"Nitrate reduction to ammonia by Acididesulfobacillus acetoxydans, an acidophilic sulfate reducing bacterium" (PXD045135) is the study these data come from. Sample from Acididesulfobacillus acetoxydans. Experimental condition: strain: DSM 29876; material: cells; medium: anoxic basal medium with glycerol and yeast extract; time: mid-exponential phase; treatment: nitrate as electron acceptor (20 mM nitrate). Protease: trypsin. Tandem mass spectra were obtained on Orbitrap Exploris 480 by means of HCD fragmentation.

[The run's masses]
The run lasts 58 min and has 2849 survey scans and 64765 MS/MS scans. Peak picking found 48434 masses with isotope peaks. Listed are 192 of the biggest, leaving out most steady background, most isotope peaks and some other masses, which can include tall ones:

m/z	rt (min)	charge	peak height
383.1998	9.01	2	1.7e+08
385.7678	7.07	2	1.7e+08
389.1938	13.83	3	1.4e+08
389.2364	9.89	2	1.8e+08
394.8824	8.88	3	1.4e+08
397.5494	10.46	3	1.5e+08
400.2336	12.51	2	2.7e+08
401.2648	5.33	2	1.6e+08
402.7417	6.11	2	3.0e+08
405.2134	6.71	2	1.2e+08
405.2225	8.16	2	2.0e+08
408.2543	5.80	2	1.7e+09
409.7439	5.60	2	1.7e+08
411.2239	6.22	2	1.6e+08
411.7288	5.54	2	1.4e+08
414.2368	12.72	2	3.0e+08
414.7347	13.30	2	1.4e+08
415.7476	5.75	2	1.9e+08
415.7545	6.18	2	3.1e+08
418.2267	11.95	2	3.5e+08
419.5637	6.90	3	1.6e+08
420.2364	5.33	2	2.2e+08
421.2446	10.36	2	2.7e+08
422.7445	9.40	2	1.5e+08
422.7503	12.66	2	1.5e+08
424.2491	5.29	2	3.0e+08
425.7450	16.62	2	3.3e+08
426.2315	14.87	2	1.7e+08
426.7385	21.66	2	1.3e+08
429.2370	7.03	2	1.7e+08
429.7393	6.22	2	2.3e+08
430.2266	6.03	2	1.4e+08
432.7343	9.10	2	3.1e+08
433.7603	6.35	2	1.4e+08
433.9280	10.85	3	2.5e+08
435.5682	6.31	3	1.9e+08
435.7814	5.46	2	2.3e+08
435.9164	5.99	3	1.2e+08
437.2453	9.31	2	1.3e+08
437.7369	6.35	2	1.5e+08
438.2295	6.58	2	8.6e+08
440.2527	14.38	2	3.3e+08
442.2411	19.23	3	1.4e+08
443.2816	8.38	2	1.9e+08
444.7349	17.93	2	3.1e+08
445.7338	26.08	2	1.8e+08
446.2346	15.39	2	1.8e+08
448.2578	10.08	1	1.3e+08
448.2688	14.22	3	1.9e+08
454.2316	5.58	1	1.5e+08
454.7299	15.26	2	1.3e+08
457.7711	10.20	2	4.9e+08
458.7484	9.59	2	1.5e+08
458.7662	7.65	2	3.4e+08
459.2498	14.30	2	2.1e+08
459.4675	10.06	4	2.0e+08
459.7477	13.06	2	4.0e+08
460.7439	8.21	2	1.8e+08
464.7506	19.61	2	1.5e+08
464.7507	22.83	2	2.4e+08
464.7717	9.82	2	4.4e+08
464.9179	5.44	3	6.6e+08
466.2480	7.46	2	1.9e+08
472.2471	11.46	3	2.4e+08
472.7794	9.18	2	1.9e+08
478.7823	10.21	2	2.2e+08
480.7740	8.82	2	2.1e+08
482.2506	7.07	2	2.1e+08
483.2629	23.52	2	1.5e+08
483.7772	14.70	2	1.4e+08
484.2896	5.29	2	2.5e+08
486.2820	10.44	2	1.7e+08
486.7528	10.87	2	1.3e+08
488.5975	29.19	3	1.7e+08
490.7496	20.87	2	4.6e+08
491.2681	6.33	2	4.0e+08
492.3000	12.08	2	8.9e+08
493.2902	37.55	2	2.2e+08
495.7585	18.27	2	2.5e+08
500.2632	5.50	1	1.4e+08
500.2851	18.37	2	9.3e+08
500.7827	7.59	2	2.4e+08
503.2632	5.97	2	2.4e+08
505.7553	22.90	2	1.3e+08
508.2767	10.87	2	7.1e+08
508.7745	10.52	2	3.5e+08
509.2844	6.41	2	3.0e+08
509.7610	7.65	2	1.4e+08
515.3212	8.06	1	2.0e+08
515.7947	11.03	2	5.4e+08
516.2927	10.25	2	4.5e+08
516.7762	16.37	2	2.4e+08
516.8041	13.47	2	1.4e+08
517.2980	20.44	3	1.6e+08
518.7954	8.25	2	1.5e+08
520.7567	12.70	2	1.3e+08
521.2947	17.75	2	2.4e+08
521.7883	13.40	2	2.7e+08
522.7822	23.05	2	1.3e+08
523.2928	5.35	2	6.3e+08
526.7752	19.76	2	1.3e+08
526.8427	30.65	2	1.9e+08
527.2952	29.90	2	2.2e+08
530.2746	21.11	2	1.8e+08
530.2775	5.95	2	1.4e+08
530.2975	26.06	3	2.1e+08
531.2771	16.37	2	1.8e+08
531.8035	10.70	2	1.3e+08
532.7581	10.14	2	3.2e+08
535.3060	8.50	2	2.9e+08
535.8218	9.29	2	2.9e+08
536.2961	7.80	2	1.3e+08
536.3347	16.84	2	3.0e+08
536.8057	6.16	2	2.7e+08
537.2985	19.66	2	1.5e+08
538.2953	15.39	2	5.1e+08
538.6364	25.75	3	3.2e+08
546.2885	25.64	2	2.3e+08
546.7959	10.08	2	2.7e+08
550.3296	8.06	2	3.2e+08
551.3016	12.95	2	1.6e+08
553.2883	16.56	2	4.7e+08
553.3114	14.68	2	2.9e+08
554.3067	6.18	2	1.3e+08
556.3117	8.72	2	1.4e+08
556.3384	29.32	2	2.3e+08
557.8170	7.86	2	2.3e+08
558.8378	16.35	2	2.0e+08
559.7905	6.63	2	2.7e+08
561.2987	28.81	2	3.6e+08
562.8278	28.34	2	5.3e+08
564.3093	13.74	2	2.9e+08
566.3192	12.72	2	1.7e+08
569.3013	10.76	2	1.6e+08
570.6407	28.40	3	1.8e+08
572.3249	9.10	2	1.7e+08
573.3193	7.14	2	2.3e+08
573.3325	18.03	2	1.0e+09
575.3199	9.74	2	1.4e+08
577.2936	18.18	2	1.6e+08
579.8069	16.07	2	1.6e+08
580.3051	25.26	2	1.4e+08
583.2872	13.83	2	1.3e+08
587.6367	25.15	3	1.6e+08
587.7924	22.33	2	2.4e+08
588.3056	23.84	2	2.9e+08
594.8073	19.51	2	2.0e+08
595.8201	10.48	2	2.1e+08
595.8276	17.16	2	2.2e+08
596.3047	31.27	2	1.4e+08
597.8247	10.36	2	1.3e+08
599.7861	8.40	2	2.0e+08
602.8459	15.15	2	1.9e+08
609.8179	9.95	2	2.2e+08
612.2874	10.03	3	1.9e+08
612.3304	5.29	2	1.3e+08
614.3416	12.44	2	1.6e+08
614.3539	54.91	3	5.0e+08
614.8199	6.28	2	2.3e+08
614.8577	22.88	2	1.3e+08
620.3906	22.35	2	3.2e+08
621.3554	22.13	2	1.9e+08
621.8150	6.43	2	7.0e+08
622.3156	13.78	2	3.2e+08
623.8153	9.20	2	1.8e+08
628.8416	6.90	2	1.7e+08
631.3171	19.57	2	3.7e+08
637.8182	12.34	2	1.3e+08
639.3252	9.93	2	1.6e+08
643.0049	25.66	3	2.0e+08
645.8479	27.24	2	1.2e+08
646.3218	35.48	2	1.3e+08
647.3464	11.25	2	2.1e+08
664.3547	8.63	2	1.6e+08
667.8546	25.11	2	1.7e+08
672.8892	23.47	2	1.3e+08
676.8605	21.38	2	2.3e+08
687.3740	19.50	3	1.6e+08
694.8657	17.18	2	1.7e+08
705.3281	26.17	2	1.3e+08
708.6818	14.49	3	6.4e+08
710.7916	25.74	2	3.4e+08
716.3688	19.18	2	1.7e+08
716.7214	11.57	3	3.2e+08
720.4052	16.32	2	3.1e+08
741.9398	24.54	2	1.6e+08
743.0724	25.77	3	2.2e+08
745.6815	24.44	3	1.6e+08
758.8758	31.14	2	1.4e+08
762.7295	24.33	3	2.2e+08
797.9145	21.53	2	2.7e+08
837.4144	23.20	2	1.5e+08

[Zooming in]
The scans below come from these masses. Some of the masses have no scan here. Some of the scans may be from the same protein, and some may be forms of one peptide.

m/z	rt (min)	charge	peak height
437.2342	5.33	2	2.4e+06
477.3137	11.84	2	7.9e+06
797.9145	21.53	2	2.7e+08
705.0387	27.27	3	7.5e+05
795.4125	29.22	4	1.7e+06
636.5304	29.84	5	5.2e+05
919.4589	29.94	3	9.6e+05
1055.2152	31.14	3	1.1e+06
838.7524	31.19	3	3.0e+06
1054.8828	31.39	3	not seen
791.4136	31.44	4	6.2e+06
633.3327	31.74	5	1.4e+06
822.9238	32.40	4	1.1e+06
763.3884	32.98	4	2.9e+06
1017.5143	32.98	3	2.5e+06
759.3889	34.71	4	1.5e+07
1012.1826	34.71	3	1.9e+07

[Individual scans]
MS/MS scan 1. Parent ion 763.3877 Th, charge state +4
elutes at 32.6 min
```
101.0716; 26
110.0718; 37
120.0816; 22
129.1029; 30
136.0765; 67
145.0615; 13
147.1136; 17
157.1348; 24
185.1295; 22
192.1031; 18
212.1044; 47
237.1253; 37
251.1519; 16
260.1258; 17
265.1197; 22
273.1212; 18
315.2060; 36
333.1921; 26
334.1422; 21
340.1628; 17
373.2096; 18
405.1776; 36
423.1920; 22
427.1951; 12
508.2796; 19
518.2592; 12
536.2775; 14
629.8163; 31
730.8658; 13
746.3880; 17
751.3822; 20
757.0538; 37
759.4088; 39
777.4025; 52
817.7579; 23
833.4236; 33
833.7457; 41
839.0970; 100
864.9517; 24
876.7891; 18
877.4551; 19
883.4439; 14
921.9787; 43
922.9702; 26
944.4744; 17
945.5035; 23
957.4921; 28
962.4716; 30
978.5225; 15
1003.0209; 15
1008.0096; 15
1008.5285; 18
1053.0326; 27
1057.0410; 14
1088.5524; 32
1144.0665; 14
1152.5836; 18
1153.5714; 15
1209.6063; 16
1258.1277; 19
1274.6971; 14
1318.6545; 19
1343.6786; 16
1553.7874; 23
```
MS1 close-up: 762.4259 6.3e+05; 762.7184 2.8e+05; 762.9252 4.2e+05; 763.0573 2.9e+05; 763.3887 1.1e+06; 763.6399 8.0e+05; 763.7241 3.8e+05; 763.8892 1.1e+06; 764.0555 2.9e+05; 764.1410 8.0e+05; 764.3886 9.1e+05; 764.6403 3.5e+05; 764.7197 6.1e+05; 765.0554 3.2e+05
Putative peptide: YTSALPNQGDLSLHPIGTGPFM(+15.99)FKEWK
Estimated confidence: 90%
From: Heme-binding protein A (DEACI_2838, A0A8S0Y3K4)
Peak assignments: 101.0716 = Imm-Q, 110.0718 = Imm-H, 120.0816 = Imm-F, 129.1029 = y1-H2O, 136.0765 = Imm-Y, 147.1136 = y1, 237.1253 = a2, 260.1258 = int(TSA), 265.1197 = b2, 333.1921 = y2, 334.1422 = b3-H2O, 340.1628 = int(PNQ), 373.2096 = int(TSAL), 405.1776 = b4-H2O, 423.1920 = b4, 508.2796 = a5, 518.2592 = b5-H2O, 536.2775 = b5, 777.4025 = y13²⁺, 839.0970 = y22³⁺, 876.7891 = y23³⁺, 1088.5524 = y19²⁺, 1144.0665 = y20-NH3²⁺, 1152.5836 = y20²⁺, 1209.6063 = y21²⁺, 1258.1277 = y22²⁺, 1343.6786 = y11, 1553.7874 = y13
Likely also present: SGQTAGGPITVTFWHSMGGVPAK (3+, m/z 762.72): 145.0615 = b2, 273.1212 = b3, 315.2060 = y3, 746.3880 = y8, 883.4439 = y9

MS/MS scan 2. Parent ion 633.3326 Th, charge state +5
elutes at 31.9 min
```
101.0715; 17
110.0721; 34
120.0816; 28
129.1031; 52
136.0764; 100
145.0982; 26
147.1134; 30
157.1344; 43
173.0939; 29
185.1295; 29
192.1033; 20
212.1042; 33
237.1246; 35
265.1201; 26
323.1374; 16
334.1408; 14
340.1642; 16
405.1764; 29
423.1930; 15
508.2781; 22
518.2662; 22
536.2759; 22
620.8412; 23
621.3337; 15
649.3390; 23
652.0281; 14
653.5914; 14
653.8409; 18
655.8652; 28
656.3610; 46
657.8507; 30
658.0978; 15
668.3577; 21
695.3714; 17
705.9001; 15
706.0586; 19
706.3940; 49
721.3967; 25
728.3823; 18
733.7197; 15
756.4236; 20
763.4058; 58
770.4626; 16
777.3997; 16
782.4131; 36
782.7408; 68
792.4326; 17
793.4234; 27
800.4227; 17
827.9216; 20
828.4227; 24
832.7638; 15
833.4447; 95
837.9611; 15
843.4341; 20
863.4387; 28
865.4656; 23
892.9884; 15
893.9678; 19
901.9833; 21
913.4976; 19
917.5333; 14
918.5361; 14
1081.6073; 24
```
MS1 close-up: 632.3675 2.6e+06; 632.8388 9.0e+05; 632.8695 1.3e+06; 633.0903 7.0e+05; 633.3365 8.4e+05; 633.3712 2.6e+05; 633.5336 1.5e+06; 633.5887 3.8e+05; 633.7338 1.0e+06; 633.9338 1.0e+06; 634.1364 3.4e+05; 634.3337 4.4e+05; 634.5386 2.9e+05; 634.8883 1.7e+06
Relative to scan 1, this peptide measures about 112.10 Da heavier. Shared peaks include that scan's b2, b4, b5 and y1. Moved by the same mass, divided by the ion's charge: that scan's y13²⁺ to 833.4447 (y14²⁺ here).
Putative peptide: YTSALPNQGDLSLHPIGTGPFMFKEWKK
Estimated confidence: 90%
From: Heme-binding protein A (DEACI_2838, A0A8S0Y3K4)
Peak assignments: 101.0715 = Imm-Q, 110.0721 = Imm-H, 120.0816 = Imm-F, 129.1031 = y1-H2O, 136.0764 = Imm-Y, 147.1134 = y1, 237.1246 = a2, 265.1201 = b2, 334.1408 = b3-H2O, 340.1642 = int(PNQ), 405.1764 = b4-H2O, 423.1930 = b4, 508.2781 = a5, 518.2662 = b5-H2O, 536.2759 = b5, 620.8412 = y9²⁺, 649.3390 = y10²⁺, 668.3577 = y17³⁺, 706.0586 = y18³⁺, 728.3823 = y12²⁺, 763.4058 = y20³⁺, 833.4447 = y14²⁺, 892.9884 = y15-H2O²⁺, 901.9833 = y15²⁺

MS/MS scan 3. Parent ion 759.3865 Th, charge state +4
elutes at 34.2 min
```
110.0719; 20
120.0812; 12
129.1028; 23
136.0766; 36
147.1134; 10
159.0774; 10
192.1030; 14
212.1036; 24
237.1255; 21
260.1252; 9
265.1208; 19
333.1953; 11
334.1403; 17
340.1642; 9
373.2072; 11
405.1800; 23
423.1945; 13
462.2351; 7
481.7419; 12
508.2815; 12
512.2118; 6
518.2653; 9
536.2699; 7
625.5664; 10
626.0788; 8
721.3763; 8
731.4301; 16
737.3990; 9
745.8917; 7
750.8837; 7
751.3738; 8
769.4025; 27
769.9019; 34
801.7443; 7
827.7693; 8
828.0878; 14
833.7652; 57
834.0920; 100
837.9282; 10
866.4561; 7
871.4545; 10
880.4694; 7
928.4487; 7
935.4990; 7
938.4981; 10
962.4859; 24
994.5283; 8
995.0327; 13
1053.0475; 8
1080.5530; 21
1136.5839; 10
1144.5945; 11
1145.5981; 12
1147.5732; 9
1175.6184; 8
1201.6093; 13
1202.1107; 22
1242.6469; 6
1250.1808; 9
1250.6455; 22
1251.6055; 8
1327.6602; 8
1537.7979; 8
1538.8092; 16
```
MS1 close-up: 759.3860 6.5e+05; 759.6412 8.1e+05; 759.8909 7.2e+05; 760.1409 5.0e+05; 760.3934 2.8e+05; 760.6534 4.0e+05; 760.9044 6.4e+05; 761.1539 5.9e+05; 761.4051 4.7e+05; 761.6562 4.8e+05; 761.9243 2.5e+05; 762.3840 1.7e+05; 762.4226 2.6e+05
Compared with scan 1, the neutral mass is about 16.00 Da lighter. The peaks in common include scan 1's b2, b4, b5, y1 and y2. Moved by the same mass, divided by the ion's charge: that scan's y11 to 1327.6602, y13 to 1537.7979, y13²⁺ to 769.4025, y19²⁺ to 1080.5530, y20²⁺ to 1144.5945.
Putative peptide: YTSALPNQGDLSLHPIGTGPFMFKEWK
Estimated confidence: 99%
From: Heme-binding protein A (DEACI_2838, A0A8S0Y3K4)
Peak assignments: 110.0719 = Imm-H, 120.0812 = Imm-F, 129.1028 = y1-H2O, 136.0766 = Imm-Y, 147.1134 = y1, 159.0774 = int(SA), 212.1036 = int(PN), 237.1255 = a2, 260.1252 = int(TSA), 265.1208 = b2, 333.1953 = y2, 334.1403 = b3-H2O, 340.1642 = int(PNQ), 405.1800 = b4-H2O, 423.1945 = b4, 462.2351 = y3, 508.2815 = a5, 512.2118 = int(PNQGD), 518.2653 = b5-H2O, 536.2699 = b5, 737.3990 = y5, 769.4025 = y13²⁺, 769.9019 = y13²⁺+i, 833.7652 = y22³⁺, 834.0920 = y22³⁺+i, 837.9282 = y14²⁺, 871.4545 = y23³⁺, 994.5283 = y17²⁺, 995.0327 = y17²⁺+i, 1080.5530 = y19²⁺, 1144.5945 = y20²⁺, 1201.6093 = y21²⁺, 1202.1107 = y21²⁺+i, 1327.6602 = y11, 1537.7979 = y13

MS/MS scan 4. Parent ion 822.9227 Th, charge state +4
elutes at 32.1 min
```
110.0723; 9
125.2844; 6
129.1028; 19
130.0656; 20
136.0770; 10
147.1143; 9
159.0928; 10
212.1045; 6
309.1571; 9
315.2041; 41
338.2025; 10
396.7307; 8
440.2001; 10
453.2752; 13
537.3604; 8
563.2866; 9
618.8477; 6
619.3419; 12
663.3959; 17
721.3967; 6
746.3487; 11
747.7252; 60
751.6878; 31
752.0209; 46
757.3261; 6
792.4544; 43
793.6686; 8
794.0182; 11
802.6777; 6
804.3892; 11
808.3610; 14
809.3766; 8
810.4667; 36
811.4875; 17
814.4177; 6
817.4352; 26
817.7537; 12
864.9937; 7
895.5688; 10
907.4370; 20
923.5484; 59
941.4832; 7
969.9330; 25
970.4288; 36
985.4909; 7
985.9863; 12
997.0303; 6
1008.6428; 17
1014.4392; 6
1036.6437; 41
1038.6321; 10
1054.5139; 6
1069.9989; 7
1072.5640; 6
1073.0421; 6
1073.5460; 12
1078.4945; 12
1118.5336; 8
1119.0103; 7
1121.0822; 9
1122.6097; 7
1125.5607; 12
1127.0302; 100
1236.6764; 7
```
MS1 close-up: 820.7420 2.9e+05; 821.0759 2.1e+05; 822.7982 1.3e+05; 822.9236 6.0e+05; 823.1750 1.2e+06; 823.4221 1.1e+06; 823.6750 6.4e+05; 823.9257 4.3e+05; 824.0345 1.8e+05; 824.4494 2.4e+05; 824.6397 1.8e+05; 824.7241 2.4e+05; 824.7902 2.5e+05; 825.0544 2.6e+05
Putative peptide: RIVPAWSILPPNMPGYQENPSGYKYDPAK
Estimated confidence: 90%
From: Heme-binding protein A (DEACI_2838, A0A8S0Y3K4)
Peak assignments: 129.1028 = y1-H2O, 136.0770 = Imm-Y, 147.1143 = y1, 159.0928 = Imm-W, 212.1045 = int(PN), 309.1571 = int(PPN), 315.2041 = y3, 396.7307 = b7-H2O²⁺, 440.2001 = int(PPNM), 453.2752 = b8-H2O²⁺, 537.3604 = b5, 563.2866 = y10²⁺, 721.3967 = y6, 751.6878 = y20³⁺, 752.0209 = y20³⁺+i, 792.4544 = b7-H2O, 810.4667 = b7, 907.4370 = y16²⁺, 923.5484 = b8, 941.4832 = y8, 1008.6428 = a9, 1036.6437 = b9, 1069.9989 = y19-NH3²⁺, 1073.5460 = b19-H2O²⁺, 1078.4945 = y19²⁺, 1118.5336 = y20-NH3²⁺, 1125.5607 = y10, 1127.0302 = y20²⁺

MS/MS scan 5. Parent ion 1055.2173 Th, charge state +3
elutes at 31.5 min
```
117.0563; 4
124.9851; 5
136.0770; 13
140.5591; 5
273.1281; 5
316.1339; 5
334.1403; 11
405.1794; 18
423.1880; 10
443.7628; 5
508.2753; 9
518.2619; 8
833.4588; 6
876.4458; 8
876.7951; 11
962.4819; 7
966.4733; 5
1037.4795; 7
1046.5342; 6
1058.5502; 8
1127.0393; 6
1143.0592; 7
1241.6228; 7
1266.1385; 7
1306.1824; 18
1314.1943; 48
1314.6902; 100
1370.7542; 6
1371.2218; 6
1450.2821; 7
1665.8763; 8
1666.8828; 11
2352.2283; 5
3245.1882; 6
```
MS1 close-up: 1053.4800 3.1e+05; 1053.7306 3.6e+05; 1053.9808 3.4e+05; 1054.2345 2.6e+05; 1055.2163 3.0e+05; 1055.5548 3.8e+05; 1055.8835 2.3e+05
Putative peptide: YTSALPNQGDLSLHPIGTGPFMFKEWKK at M+1
Estimated confidence: 25%
Alternative assignments: YTSALPN(+0.98)QGDLSLHPIGTGPFMFKEWKK (prob. 25%); YTSALPNQ(+0.98)GDLSLHPIGTGPFMFKEWKK (prob. 10%); anything else (prob. 40%)
From: Heme-binding protein A (DEACI_2838, A0A8S0Y3K4), if the peptide is right
Peak assignments for the first candidate: 136.0770 = Imm-Y, 334.1403 = b3-H2O, 405.1794 = b4-H2O, 423.1880 = b4, 518.2619 = b5-H2O, 833.4588 = y14²⁺, 1314.1943 = y23²⁺, 1314.6902 = y23²⁺+i, 1665.8763 = y14, 1666.8828 = y14+i

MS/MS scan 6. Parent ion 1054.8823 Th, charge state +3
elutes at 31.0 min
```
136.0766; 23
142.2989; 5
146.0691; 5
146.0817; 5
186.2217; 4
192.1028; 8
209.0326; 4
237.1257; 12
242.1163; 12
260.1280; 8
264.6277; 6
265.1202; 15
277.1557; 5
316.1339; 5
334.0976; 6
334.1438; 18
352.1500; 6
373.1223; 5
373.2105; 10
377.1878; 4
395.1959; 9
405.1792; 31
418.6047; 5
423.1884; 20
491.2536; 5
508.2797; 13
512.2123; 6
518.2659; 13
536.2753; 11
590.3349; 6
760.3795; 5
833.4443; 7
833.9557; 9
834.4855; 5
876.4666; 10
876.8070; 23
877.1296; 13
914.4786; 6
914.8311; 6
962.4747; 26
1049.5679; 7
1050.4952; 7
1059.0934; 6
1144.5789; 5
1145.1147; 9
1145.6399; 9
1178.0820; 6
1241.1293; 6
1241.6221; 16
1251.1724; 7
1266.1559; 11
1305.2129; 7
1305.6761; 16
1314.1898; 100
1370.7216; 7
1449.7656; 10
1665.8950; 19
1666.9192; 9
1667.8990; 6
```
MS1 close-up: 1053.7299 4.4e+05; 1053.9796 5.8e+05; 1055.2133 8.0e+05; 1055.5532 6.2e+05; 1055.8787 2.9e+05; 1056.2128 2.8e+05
The same neutral mass as scan 2, at another charge. Recurring here: scan 2's b2, b4, b5 and y14²⁺.
Putative peptide: YTSALPNQGDLSLHPIGTGPFMFKEWKK
Estimated confidence: 90%
From: Heme-binding protein A (DEACI_2838, A0A8S0Y3K4)
Peak assignments: 136.0766 = Imm-Y, 237.1257 = a2, 242.1163 = int(TSA-H2O), 260.1280 = int(TSA), 265.1202 = b2, 316.1339 = int(EW), 334.1438 = b3-H2O, 352.1500 = b3, 373.2105 = int(TSAL), 395.1959 = a4, 405.1792 = b4-H2O, 423.1884 = b4, 508.2797 = a5, 512.2123 = int(PNQGD), 518.2659 = b5-H2O, 536.2753 = b5, 590.3349 = y4, 833.4443 = y14²⁺, 1049.5679 = y18-H2O²⁺, 1305.6761 = y23-NH3²⁺, 1314.1898 = y23²⁺, 1370.7216 = y24²⁺, 1449.7656 = y26²⁺, 1665.8950 = y14

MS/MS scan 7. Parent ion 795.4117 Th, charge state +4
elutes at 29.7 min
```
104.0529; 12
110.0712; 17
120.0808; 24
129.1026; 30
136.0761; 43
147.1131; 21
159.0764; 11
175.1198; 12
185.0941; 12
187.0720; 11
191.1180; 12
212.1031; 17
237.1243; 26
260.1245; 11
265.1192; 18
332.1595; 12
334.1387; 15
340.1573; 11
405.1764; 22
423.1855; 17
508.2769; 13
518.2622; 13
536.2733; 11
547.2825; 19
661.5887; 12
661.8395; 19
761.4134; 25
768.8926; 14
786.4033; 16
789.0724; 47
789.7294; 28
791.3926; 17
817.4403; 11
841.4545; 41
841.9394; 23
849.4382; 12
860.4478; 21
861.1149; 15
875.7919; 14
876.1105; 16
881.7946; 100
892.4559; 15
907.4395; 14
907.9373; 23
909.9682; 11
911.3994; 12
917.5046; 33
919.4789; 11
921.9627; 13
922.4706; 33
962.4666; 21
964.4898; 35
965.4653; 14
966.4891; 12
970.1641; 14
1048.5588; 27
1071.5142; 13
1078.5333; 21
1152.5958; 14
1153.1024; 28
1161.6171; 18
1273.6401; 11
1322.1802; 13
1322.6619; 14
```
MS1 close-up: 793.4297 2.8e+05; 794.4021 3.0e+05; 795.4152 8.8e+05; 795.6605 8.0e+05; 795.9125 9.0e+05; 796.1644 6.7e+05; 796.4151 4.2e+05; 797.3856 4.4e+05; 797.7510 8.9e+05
Compared with scan 2, this peptide measures about 15.99 Da heavier. Recurring here: that scan's b2, b4, b5 and y1. Moved by the same mass, divided by the ion's charge: that scan's y14²⁺ to 841.4545, y15²⁺ to 909.9682.
Putative peptide: YTSALPNQGDLSLHPIGTGPFM(+15.99)FKEWKK
Estimated confidence: 90%
From: Heme-binding protein A (DEACI_2838, A0A8S0Y3K4)
Peak assignments: 104.0529 = Imm-M, 110.0712 = Imm-H, 120.0808 = Imm-F, 129.1026 = y1-H2O, 136.0761 = Imm-Y, 147.1131 = y1, 237.1243 = a2, 260.1245 = int(TSA), 265.1192 = b2, 334.1387 = b3-H2O, 405.1764 = b4-H2O, 423.1855 = b4, 508.2769 = a5, 518.2622 = b5-H2O, 536.2733 = b5, 841.4545 = y14²⁺, 849.4382 = y22³⁺, 881.7946 = y23³⁺, 909.9682 = y15²⁺, 919.4789 = y24³⁺, 1152.5958 = y20²⁺, 1153.1024 = y20²⁺+i, 1273.6401 = y22²⁺, 1322.1802 = y23²⁺

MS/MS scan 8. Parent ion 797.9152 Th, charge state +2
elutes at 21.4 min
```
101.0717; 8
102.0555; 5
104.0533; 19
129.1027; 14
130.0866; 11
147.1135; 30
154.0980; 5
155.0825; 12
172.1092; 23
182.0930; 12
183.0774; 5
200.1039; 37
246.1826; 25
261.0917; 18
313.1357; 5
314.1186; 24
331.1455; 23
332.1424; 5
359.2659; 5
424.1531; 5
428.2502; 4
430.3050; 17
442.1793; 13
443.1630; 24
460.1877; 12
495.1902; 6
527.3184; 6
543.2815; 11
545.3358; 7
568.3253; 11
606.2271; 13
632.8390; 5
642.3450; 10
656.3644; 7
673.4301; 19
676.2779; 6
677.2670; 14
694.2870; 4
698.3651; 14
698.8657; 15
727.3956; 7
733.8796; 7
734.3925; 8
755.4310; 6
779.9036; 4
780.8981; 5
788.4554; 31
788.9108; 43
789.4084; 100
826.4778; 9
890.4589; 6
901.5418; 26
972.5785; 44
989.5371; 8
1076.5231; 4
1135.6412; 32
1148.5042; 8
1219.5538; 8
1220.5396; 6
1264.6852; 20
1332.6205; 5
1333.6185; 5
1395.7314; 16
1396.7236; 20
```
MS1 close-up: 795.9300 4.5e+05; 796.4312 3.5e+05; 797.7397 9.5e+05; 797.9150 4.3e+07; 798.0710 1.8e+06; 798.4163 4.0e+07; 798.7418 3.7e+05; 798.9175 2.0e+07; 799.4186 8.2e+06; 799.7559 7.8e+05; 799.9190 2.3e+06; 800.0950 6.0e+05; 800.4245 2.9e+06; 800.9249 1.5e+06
Putative peptide: QAMEYAIDKDALVK
Estimated confidence: 99%
From: Heme-binding protein A (DEACI_2838, A0A8S0Y3K4)
Peak assignments: 101.0717 = a1, 102.0555 = Imm-E, 104.0533 = Imm-M, 129.1027 = y1-H2O, 130.0866 = y1-NH3, 147.1135 = y1, 172.1092 = a2, 182.0930 = b2-H2O, 183.0774 = b2-NH3, 200.1039 = b2, 246.1826 = y2, 261.0917 = int(ME), 313.1357 = b3-H2O, 314.1186 = b3-NH3, 331.1455 = b3, 359.2659 = y3, 424.1531 = int(MEY), 428.2502 = int(AIDK), 430.3050 = y4, 442.1793 = b4-H2O, 443.1630 = b4-NH3, 460.1877 = b4, 495.1902 = int(AMEY), 527.3184 = y5-H2O, 545.3358 = y5, 568.3253 = y10²⁺, 606.2271 = b5-NH3, 632.8390 = y11²⁺, 673.4301 = y6, 676.2779 = b6-H2O, 677.2670 = b6-NH3, 694.2870 = b6, 698.3651 = y12²⁺, 698.8657 = y12²⁺+i, 733.8796 = y13²⁺, 788.4554 = y7, 788.9108 = precursor-H2O²⁺, 789.4084 = precursor-NH3²⁺, 901.5418 = y8, 972.5785 = y9, 1135.6412 = y10, 1148.5042 = b10-NH3, 1264.6852 = y11, 1332.6205 = b12-NH3, 1333.6185 = b12-NH3+i, 1395.7314 = y12, 1396.7236 = y12+i

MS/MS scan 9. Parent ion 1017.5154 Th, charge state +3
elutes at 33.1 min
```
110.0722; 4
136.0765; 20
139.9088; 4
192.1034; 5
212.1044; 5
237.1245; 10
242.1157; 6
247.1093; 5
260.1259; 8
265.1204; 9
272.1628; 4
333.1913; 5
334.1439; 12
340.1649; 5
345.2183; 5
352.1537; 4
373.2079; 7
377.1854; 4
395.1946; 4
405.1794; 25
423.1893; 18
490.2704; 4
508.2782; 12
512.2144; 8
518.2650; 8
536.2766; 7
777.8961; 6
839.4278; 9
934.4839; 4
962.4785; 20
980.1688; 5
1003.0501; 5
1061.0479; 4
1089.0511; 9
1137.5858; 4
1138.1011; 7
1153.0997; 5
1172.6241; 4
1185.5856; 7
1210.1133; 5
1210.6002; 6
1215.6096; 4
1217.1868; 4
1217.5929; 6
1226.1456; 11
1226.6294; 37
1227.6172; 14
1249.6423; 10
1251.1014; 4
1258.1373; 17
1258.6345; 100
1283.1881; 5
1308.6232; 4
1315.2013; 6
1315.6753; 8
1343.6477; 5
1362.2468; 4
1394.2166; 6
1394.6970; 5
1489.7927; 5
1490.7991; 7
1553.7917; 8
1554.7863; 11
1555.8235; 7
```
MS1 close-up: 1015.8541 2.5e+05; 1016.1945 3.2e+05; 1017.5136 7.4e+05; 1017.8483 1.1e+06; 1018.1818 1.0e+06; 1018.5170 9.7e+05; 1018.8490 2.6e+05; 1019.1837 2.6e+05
The same neutral mass as scan 1, at another charge and at about the same time. Shared peaks include that scan's b2, b4, b5, y2, y13 and y22²⁺.
Putative peptide: YTSALPNQGDLSLHPIGTGPFM(+15.99)FKEWK
Estimated confidence: 90%
From: Heme-binding protein A (DEACI_2838, A0A8S0Y3K4)
Peak assignments: 110.0722 = Imm-H, 136.0765 = Imm-Y, 237.1245 = a2, 242.1157 = int(TSA-H2O), 247.1093 = b2-H2O, 260.1259 = int(TSA), 265.1204 = b2, 272.1628 = int(SAL), 333.1913 = y2, 334.1439 = b3-H2O, 340.1649 = int(PNQ), 352.1537 = b3, 373.2079 = int(TSAL), 395.1946 = a4, 405.1794 = b4-H2O, 423.1893 = b4, 508.2782 = a5, 512.2144 = int(PNQGD), 518.2650 = b5-H2O, 536.2766 = b5, 1185.5856 = y9, 1258.1373 = y22²⁺, 1343.6477 = y11, 1489.7927 = y13-CH4SO, 1490.7991 = y13-CH4SO+i, 1553.7917 = y13, 1554.7863 = y13+i

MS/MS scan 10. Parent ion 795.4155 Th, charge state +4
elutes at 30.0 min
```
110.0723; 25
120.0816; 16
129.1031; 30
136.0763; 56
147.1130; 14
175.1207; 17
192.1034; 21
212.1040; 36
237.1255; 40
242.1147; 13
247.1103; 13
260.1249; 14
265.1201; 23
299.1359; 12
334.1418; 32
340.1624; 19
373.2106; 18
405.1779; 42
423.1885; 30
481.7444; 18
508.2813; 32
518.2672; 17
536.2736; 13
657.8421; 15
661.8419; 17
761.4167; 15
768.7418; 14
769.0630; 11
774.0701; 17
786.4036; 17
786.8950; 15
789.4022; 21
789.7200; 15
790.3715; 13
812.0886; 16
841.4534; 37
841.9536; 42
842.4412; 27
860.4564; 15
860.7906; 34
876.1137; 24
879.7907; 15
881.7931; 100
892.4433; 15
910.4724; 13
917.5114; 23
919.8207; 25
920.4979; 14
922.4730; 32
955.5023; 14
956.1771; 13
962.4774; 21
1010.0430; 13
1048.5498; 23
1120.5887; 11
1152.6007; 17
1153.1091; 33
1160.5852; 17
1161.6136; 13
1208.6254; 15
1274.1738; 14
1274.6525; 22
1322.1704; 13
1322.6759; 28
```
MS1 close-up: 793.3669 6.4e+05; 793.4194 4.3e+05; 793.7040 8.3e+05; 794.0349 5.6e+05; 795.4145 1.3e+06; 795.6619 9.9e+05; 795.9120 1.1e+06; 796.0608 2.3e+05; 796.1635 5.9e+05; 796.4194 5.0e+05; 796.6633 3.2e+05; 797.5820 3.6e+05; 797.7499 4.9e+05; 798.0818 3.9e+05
Same precursor as scan 7 and at about the same time. Shared peaks include that scan's b2, b4, b5, y1, y14²⁺, y20²⁺, y23²⁺ and y23³⁺.
Putative peptide: YTSALPNQGDLSLHPIGTGPFM(+15.99)FKEWKK
Estimated confidence: 90%
From: Heme-binding protein A (DEACI_2838, A0A8S0Y3K4)
Peak assignments: 110.0723 = Imm-H, 120.0816 = Imm-F, 129.1031 = y1-H2O, 136.0763 = Imm-Y, 147.1130 = y1, 237.1255 = a2, 242.1147 = int(TSA-H2O), 247.1103 = b2-H2O, 260.1249 = int(TSA), 265.1201 = b2, 334.1418 = b3-H2O, 340.1624 = int(PNQ), 373.2106 = int(TSAL), 405.1779 = b4-H2O, 423.1885 = b4, 508.2813 = a5, 518.2672 = b5-H2O, 536.2736 = b5, 768.7418 = y20³⁺, 789.4022 = b15-NH3²⁺, 841.4534 = y14²⁺, 841.9536 = y14²⁺+i, 881.7931 = y23³⁺, 1010.0430 = y17²⁺, 1152.6007 = y20²⁺, 1153.1091 = y20²⁺+i, 1160.5852 = b11, 1322.1704 = y23²⁺, 1322.6759 = y23²⁺+i

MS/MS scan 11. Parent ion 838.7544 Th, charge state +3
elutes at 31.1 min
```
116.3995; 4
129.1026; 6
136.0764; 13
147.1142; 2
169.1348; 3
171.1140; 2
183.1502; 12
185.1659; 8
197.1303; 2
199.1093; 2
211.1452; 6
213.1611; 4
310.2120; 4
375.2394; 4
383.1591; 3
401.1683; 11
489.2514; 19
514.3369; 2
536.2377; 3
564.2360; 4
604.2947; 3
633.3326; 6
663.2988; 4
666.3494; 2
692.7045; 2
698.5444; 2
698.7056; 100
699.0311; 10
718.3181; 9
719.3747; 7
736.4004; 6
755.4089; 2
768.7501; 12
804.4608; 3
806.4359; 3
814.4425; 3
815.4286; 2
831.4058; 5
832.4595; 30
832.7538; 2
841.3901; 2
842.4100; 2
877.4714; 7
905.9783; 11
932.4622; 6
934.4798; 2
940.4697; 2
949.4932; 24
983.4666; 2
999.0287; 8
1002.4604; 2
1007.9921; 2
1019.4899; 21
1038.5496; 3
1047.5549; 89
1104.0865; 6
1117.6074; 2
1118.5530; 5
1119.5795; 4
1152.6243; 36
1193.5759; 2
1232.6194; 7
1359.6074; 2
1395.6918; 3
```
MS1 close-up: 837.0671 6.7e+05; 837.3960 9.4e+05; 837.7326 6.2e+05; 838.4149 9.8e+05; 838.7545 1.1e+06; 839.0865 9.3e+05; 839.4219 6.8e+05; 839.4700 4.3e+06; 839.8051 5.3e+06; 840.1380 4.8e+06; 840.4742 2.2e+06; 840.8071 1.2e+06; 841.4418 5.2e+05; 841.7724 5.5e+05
Putative peptide: KQDFSLIPTSDYVSTLNDPNMK at M+1
Estimated confidence: 99%
From: Heme-binding protein A (DEACI_2838, A0A8S0Y3K4)
Peak assignments: 129.1026 = y1-H2O, 136.0764 = Imm-Y, 147.1142 = y1, 401.1683 = int(PTSD), 489.2514 = y4, 564.2360 = int(PTSDY), 663.2988 = int(PTSDYV), 718.3181 = y6, 719.3747 = b6, 804.4608 = a7, 814.4425 = b7-H2O, 815.4286 = b7-NH3, 831.4058 = y7, 832.4595 = b7, 841.3901 = y15²⁺, 932.4622 = y8, 1002.4604 = y9-NH3, 1019.4899 = y9, 1117.6074 = b10, 1118.5530 = y10, 1232.6194 = b11, 1395.6918 = b12

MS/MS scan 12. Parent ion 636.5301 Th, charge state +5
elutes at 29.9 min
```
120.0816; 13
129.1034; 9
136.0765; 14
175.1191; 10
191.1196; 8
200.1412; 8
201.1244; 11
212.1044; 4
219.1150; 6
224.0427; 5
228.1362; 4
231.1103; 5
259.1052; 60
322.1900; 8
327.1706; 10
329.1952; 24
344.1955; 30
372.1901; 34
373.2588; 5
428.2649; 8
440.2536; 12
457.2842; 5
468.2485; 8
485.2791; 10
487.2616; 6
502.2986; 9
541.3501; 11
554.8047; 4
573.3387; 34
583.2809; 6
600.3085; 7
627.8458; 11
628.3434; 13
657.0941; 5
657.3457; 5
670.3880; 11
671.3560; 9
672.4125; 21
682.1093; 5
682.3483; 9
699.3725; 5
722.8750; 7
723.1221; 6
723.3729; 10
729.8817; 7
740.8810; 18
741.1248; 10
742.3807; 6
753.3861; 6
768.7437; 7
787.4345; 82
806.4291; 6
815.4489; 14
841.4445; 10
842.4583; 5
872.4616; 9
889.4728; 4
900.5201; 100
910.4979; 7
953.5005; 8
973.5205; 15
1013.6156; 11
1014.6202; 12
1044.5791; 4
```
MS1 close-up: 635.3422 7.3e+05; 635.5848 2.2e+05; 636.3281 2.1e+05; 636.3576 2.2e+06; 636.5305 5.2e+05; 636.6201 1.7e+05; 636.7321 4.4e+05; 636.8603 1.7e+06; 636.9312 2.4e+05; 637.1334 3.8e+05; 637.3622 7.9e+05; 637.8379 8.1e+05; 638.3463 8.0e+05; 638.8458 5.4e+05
Relative to scan 2, this peptide measures about 15.99 Da heavier. Moved by the same mass, divided by the ion's charge: scan 2's y10²⁺ to 657.3457, y14²⁺ to 841.4445, y20³⁺ to 768.7437.
Putative peptide: YTSALPNQGDLSLHPIGTGPFM(+15.99)FKEWKK
Estimated confidence: 55%
Alternative assignments: IIVHGHAGDTVGYAM(+15.99)RGGEIYIRDSVGYR (prob. 10%); anything else (prob. 35%)
More than one peptide fits the precursor and some of the fragments.
From: Heme-binding protein A (DEACI_2838, A0A8S0Y3K4), if the peptide is right
Peak assignments for the first candidate: 120.0816 = Imm-F, 129.1034 = y1-H2O, 136.0765 = Imm-Y, 657.3457 = y10²⁺, 768.7437 = y20³⁺, 841.4445 = y14²⁺
Likely also present: SGNILDVAEVVR (2+, m/z 636.36): 175.1191 = y1, 259.1052 = b3, 372.1901 = b4, 373.2588 = y3, 502.2986 = y4, 573.3387 = y5, 787.4345 = y7, 900.5201 = y8

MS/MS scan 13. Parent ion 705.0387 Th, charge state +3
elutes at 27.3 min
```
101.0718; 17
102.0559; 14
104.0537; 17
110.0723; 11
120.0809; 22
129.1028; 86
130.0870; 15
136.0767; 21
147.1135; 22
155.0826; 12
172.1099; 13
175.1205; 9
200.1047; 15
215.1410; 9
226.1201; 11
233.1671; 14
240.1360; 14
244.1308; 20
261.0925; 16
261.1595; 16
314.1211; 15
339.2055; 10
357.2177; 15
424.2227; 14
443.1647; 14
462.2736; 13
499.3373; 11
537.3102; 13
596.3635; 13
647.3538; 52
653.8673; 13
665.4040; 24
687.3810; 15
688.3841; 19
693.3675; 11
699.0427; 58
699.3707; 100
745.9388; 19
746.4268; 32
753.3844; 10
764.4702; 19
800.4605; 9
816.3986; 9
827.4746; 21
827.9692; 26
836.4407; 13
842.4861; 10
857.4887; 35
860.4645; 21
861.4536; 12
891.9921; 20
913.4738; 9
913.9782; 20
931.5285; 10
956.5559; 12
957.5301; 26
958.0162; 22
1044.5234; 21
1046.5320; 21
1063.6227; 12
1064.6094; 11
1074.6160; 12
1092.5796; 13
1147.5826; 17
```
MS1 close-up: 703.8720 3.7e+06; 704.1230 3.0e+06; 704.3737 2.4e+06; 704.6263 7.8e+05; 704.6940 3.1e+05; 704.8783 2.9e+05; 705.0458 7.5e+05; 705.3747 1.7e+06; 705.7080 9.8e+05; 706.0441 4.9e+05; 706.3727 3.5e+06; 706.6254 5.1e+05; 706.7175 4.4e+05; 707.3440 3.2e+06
Relative to scan 8, this peptide measures about 518.28 Da heavier. Shared peaks include scan 8's b2 and y1. Shifted by that mass, divided by the ion's charge: scan 8's y2 to 764.4702 (y6 here), y5 to 1063.6227 (y9 here), y10²⁺ to 827.4746 (y14²⁺ here), y11²⁺ to 891.9921 (y15²⁺ here).
Putative peptide: QAMEYAIDKDALVKLYNK
Estimated confidence: 99%
From: Heme-binding protein A (DEACI_2838, A0A8S0Y3K4)
Peak assignments: 101.0718 = a1, 102.0559 = Imm-E, 104.0537 = Imm-M, 129.1028 = y1-H2O, 130.0870 = y1-NH3, 136.0767 = Imm-Y, 147.1135 = y1, 172.1099 = a2, 200.1047 = b2, 244.1308 = y2-NH3, 261.0925 = int(ME), 261.1595 = y2, 314.1211 = b3-NH3, 357.2177 = int(IDK), 424.2227 = y3, 443.1647 = b4-NH3, 537.3102 = y4, 596.3635 = y10²⁺, 665.4040 = y5, 699.0427 = precursor-H2O³⁺, 699.3707 = precursor-NH3³⁺, 745.9388 = y13²⁺, 764.4702 = y6, 827.4746 = y14²⁺, 827.9692 = y14²⁺+i, 891.9921 = y15²⁺, 1063.6227 = y9

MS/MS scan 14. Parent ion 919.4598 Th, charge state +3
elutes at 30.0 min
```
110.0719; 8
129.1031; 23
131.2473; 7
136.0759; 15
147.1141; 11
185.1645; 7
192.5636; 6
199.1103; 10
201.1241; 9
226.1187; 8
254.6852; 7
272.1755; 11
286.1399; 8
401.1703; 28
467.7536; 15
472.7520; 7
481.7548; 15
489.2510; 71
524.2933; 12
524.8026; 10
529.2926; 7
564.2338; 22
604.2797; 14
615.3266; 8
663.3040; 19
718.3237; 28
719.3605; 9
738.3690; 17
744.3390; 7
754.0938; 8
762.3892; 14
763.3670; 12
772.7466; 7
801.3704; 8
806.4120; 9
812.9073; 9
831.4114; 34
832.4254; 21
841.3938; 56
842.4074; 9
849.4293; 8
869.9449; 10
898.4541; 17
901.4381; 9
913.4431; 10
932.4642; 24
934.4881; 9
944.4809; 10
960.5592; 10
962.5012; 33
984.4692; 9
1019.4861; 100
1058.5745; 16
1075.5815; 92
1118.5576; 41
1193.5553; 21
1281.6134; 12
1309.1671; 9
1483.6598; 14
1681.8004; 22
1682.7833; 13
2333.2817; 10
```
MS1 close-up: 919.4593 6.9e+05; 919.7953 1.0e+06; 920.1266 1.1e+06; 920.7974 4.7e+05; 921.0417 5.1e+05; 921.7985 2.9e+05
Putative peptide: DKKQDFSLIPTSDYVSTLNDPNMK
Estimated confidence: 99%
From: Heme-binding protein A (DEACI_2838, A0A8S0Y3K4)
Peak assignments: 129.1031 = y1-H2O, 136.0759 = Imm-Y, 147.1141 = y1, 199.1103 = int(PT), 201.1241 = int(SL), 226.1187 = b2-H2O, 286.1399 = int(PTS), 401.1703 = int(PTSD), 472.7520 = b8-H2O²⁺, 481.7548 = b8²⁺, 489.2510 = y4, 529.2926 = b9-H2O²⁺, 564.2338 = int(PTSDY), 604.2797 = y5, 663.3040 = int(PTSDYV), 718.3237 = y6, 738.3690 = b13²⁺, 762.3892 = b6, 831.4114 = y7, 841.3938 = y15²⁺, 849.4293 = b7, 913.4431 = precursor-H2O³⁺, 932.4642 = y8, 944.4809 = b8-H2O, 962.5012 = b8, 1019.4861 = y9, 1058.5745 = b9-NH3, 1075.5815 = b9, 1118.5576 = y10, 1281.6134 = y11, 1483.6598 = y13, 1681.8004 = y15

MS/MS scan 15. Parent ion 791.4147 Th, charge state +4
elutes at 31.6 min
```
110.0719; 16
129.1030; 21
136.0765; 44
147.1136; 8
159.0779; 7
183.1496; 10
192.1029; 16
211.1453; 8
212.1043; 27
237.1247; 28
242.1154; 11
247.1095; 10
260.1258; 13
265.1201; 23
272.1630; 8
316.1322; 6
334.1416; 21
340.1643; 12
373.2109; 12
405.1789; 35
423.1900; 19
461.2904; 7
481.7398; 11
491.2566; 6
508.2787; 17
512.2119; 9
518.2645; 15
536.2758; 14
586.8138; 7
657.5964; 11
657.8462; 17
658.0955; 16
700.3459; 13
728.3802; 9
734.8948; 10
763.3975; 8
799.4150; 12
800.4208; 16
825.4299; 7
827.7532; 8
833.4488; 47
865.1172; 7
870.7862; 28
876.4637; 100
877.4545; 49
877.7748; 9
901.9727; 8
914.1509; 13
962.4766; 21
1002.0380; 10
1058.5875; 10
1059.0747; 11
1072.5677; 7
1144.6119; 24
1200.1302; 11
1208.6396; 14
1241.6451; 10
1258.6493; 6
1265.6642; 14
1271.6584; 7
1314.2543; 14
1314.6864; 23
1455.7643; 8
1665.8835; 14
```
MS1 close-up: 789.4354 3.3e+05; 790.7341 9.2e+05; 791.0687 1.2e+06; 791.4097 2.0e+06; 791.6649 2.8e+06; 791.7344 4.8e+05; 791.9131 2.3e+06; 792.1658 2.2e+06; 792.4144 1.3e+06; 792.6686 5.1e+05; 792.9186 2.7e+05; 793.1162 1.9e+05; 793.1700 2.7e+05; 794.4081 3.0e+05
Same neutral mass as scan 2, in a different charge state and at about the same time. The peaks in common include scan 2's b2, b4, b5, y1, y12²⁺, y14²⁺, y15²⁺ and y20³⁺.
Putative peptide: YTSALPNQGDLSLHPIGTGPFMFKEWKK
Estimated confidence: 90%
From: Heme-binding protein A (DEACI_2838, A0A8S0Y3K4)
Peak assignments: 110.0719 = Imm-H, 129.1030 = y1-H2O, 136.0765 = Imm-Y, 147.1136 = y1, 159.0779 = int(SA), 183.1496 = int(LP-CO), 211.1453 = int(LP), 212.1043 = int(PN), 237.1247 = a2, 242.1154 = int(TSA-H2O), 247.1095 = b2-H2O, 260.1258 = int(TSA), 265.1201 = b2, 272.1630 = int(SAL), 316.1322 = int(EW), 334.1416 = b3-H2O, 340.1643 = int(PNQ), 373.2109 = int(TSAL), 405.1789 = b4-H2O, 423.1900 = b4, 461.2904 = y3, 508.2787 = a5, 512.2119 = int(PNQGD), 518.2645 = b5-H2O, 536.2758 = b5, 728.3802 = y12²⁺, 763.3975 = y20³⁺, 833.4488 = y14²⁺, 876.4637 = y23³⁺, 901.9727 = y15²⁺, 914.1509 = y24³⁺, 1002.0380 = y17²⁺, 1058.5875 = y18²⁺, 1144.6119 = y20²⁺, 1200.1302 = y21-NH3²⁺, 1208.6396 = y21²⁺, 1265.6642 = y22²⁺, 1455.7643 = y12, 1665.8835 = y14

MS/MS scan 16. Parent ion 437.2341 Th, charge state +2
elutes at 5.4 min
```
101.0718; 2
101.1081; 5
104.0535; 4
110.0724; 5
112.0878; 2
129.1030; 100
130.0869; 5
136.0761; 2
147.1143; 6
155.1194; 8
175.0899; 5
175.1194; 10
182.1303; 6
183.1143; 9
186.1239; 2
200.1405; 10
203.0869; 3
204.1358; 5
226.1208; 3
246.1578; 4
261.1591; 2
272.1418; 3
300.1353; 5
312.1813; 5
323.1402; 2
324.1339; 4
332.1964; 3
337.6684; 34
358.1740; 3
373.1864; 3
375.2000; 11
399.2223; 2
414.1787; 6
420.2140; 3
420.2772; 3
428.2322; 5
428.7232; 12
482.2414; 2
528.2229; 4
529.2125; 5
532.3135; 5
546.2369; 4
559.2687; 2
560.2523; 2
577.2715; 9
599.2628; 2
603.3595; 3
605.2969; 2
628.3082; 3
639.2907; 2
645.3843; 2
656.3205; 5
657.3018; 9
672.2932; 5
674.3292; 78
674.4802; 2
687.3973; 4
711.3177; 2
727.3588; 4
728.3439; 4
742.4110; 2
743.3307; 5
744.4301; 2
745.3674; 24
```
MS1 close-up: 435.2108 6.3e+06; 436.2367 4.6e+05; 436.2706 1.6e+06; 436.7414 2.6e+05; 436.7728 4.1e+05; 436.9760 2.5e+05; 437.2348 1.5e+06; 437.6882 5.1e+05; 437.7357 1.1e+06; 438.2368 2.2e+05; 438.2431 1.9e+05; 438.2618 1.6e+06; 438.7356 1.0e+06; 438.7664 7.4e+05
Putative peptide: KAPW(+15.99)NNK
Estimated confidence: 75%
Alternative assignments: anything else (prob. 25%)
From: Heme-binding protein A (DEACI_2838, A0A8S0Y3K4), if the peptide is right
Peak assignments: 101.1081 = a1, 129.1030 = y1-H2O, 130.0869 = y1-NH3, 147.1143 = y1, 182.1303 = b2-H2O, 183.1143 = b2-NH3, 200.1405 = b2, 261.1591 = y2, 272.1418 = int(PW(+15.99)-CO), 300.1353 = int(PW(+15.99)), 337.6684 = y5²⁺, 358.1740 = y3-NH3, 373.1864 = y6²⁺, 375.2000 = y3, 414.1787 = int(PW(+15.99)N), 428.2322 = precursor-H2O²⁺, 428.7232 = precursor-NH3²⁺, 482.2414 = b4-NH3, 528.2229 = int(PW(+15.99)NN), 559.2687 = y4-H2O, 560.2523 = y4-NH3, 577.2715 = y4, 657.3018 = y5-NH3, 674.3292 = y5, 727.3588 = b6, 728.3439 = y6-NH3, 745.3674 = y6

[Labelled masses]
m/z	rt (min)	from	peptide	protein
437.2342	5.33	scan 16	KAPW(+15.99)NNK (uncertain)	Heme-binding protein A (A0A8S0Y3K4), if the peptide is right
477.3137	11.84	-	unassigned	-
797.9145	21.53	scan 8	QAMEYAIDKDALVK	Heme-binding protein A (A0A8S0Y3K4)
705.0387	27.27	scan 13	QAMEYAIDKDALVKLYNK	Heme-binding protein A (A0A8S0Y3K4)
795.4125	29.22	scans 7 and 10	YTSALPNQGDLSLHPIGTGPFM(+15.99)FKEWKK	Heme-binding protein A (A0A8S0Y3K4)
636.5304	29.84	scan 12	YTSALPNQGDLSLHPIGTGPFM(+15.99)FKEWKK (uncertain)	Heme-binding protein A (A0A8S0Y3K4), if the peptide is right
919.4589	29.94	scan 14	DKKQDFSLIPTSDYVSTLNDPNMK	Heme-binding protein A (A0A8S0Y3K4)
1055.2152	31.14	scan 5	YTSALPNQGDLSLHPIGTGPFMFKEWKK at M+1 (only a guess)	Heme-binding protein A (A0A8S0Y3K4), if the peptide is right
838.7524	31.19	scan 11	KQDFSLIPTSDYVSTLNDPNMK at M+1	Heme-binding protein A (A0A8S0Y3K4)
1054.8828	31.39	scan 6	YTSALPNQGDLSLHPIGTGPFMFKEWKK	Heme-binding protein A (A0A8S0Y3K4)
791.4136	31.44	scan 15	YTSALPNQGDLSLHPIGTGPFMFKEWKK	Heme-binding protein A (A0A8S0Y3K4)
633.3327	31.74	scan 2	YTSALPNQGDLSLHPIGTGPFMFKEWKK	Heme-binding protein A (A0A8S0Y3K4)
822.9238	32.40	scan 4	RIVPAWSILPPNMPGYQENPSGYKYDPAK	Heme-binding protein A (A0A8S0Y3K4)
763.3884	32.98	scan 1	YTSALPNQGDLSLHPIGTGPFM(+15.99)FKEWK	Heme-binding protein A (A0A8S0Y3K4)
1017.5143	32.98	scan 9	YTSALPNQGDLSLHPIGTGPFM(+15.99)FKEWK	Heme-binding protein A (A0A8S0Y3K4)
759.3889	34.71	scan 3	YTSALPNQGDLSLHPIGTGPFMFKEWK	Heme-binding protein A (A0A8S0Y3K4)
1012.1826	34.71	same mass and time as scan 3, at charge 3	YTSALPNQGDLSLHPIGTGPFMFKEWK	Heme-binding protein A (A0A8S0Y3K4)

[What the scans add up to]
- Scans 1, 2, 3, 4, 6, 7, 8, 9, 10, 11, 13, 14 and 15: 7 peptides of Heme-binding protein A (DEACI_2838, A0A8S0Y3K4). These scans cover residues 209-236, 281-304 and 334-380 of its 564 residues. Scans 5, 12 and 16 may belong here too.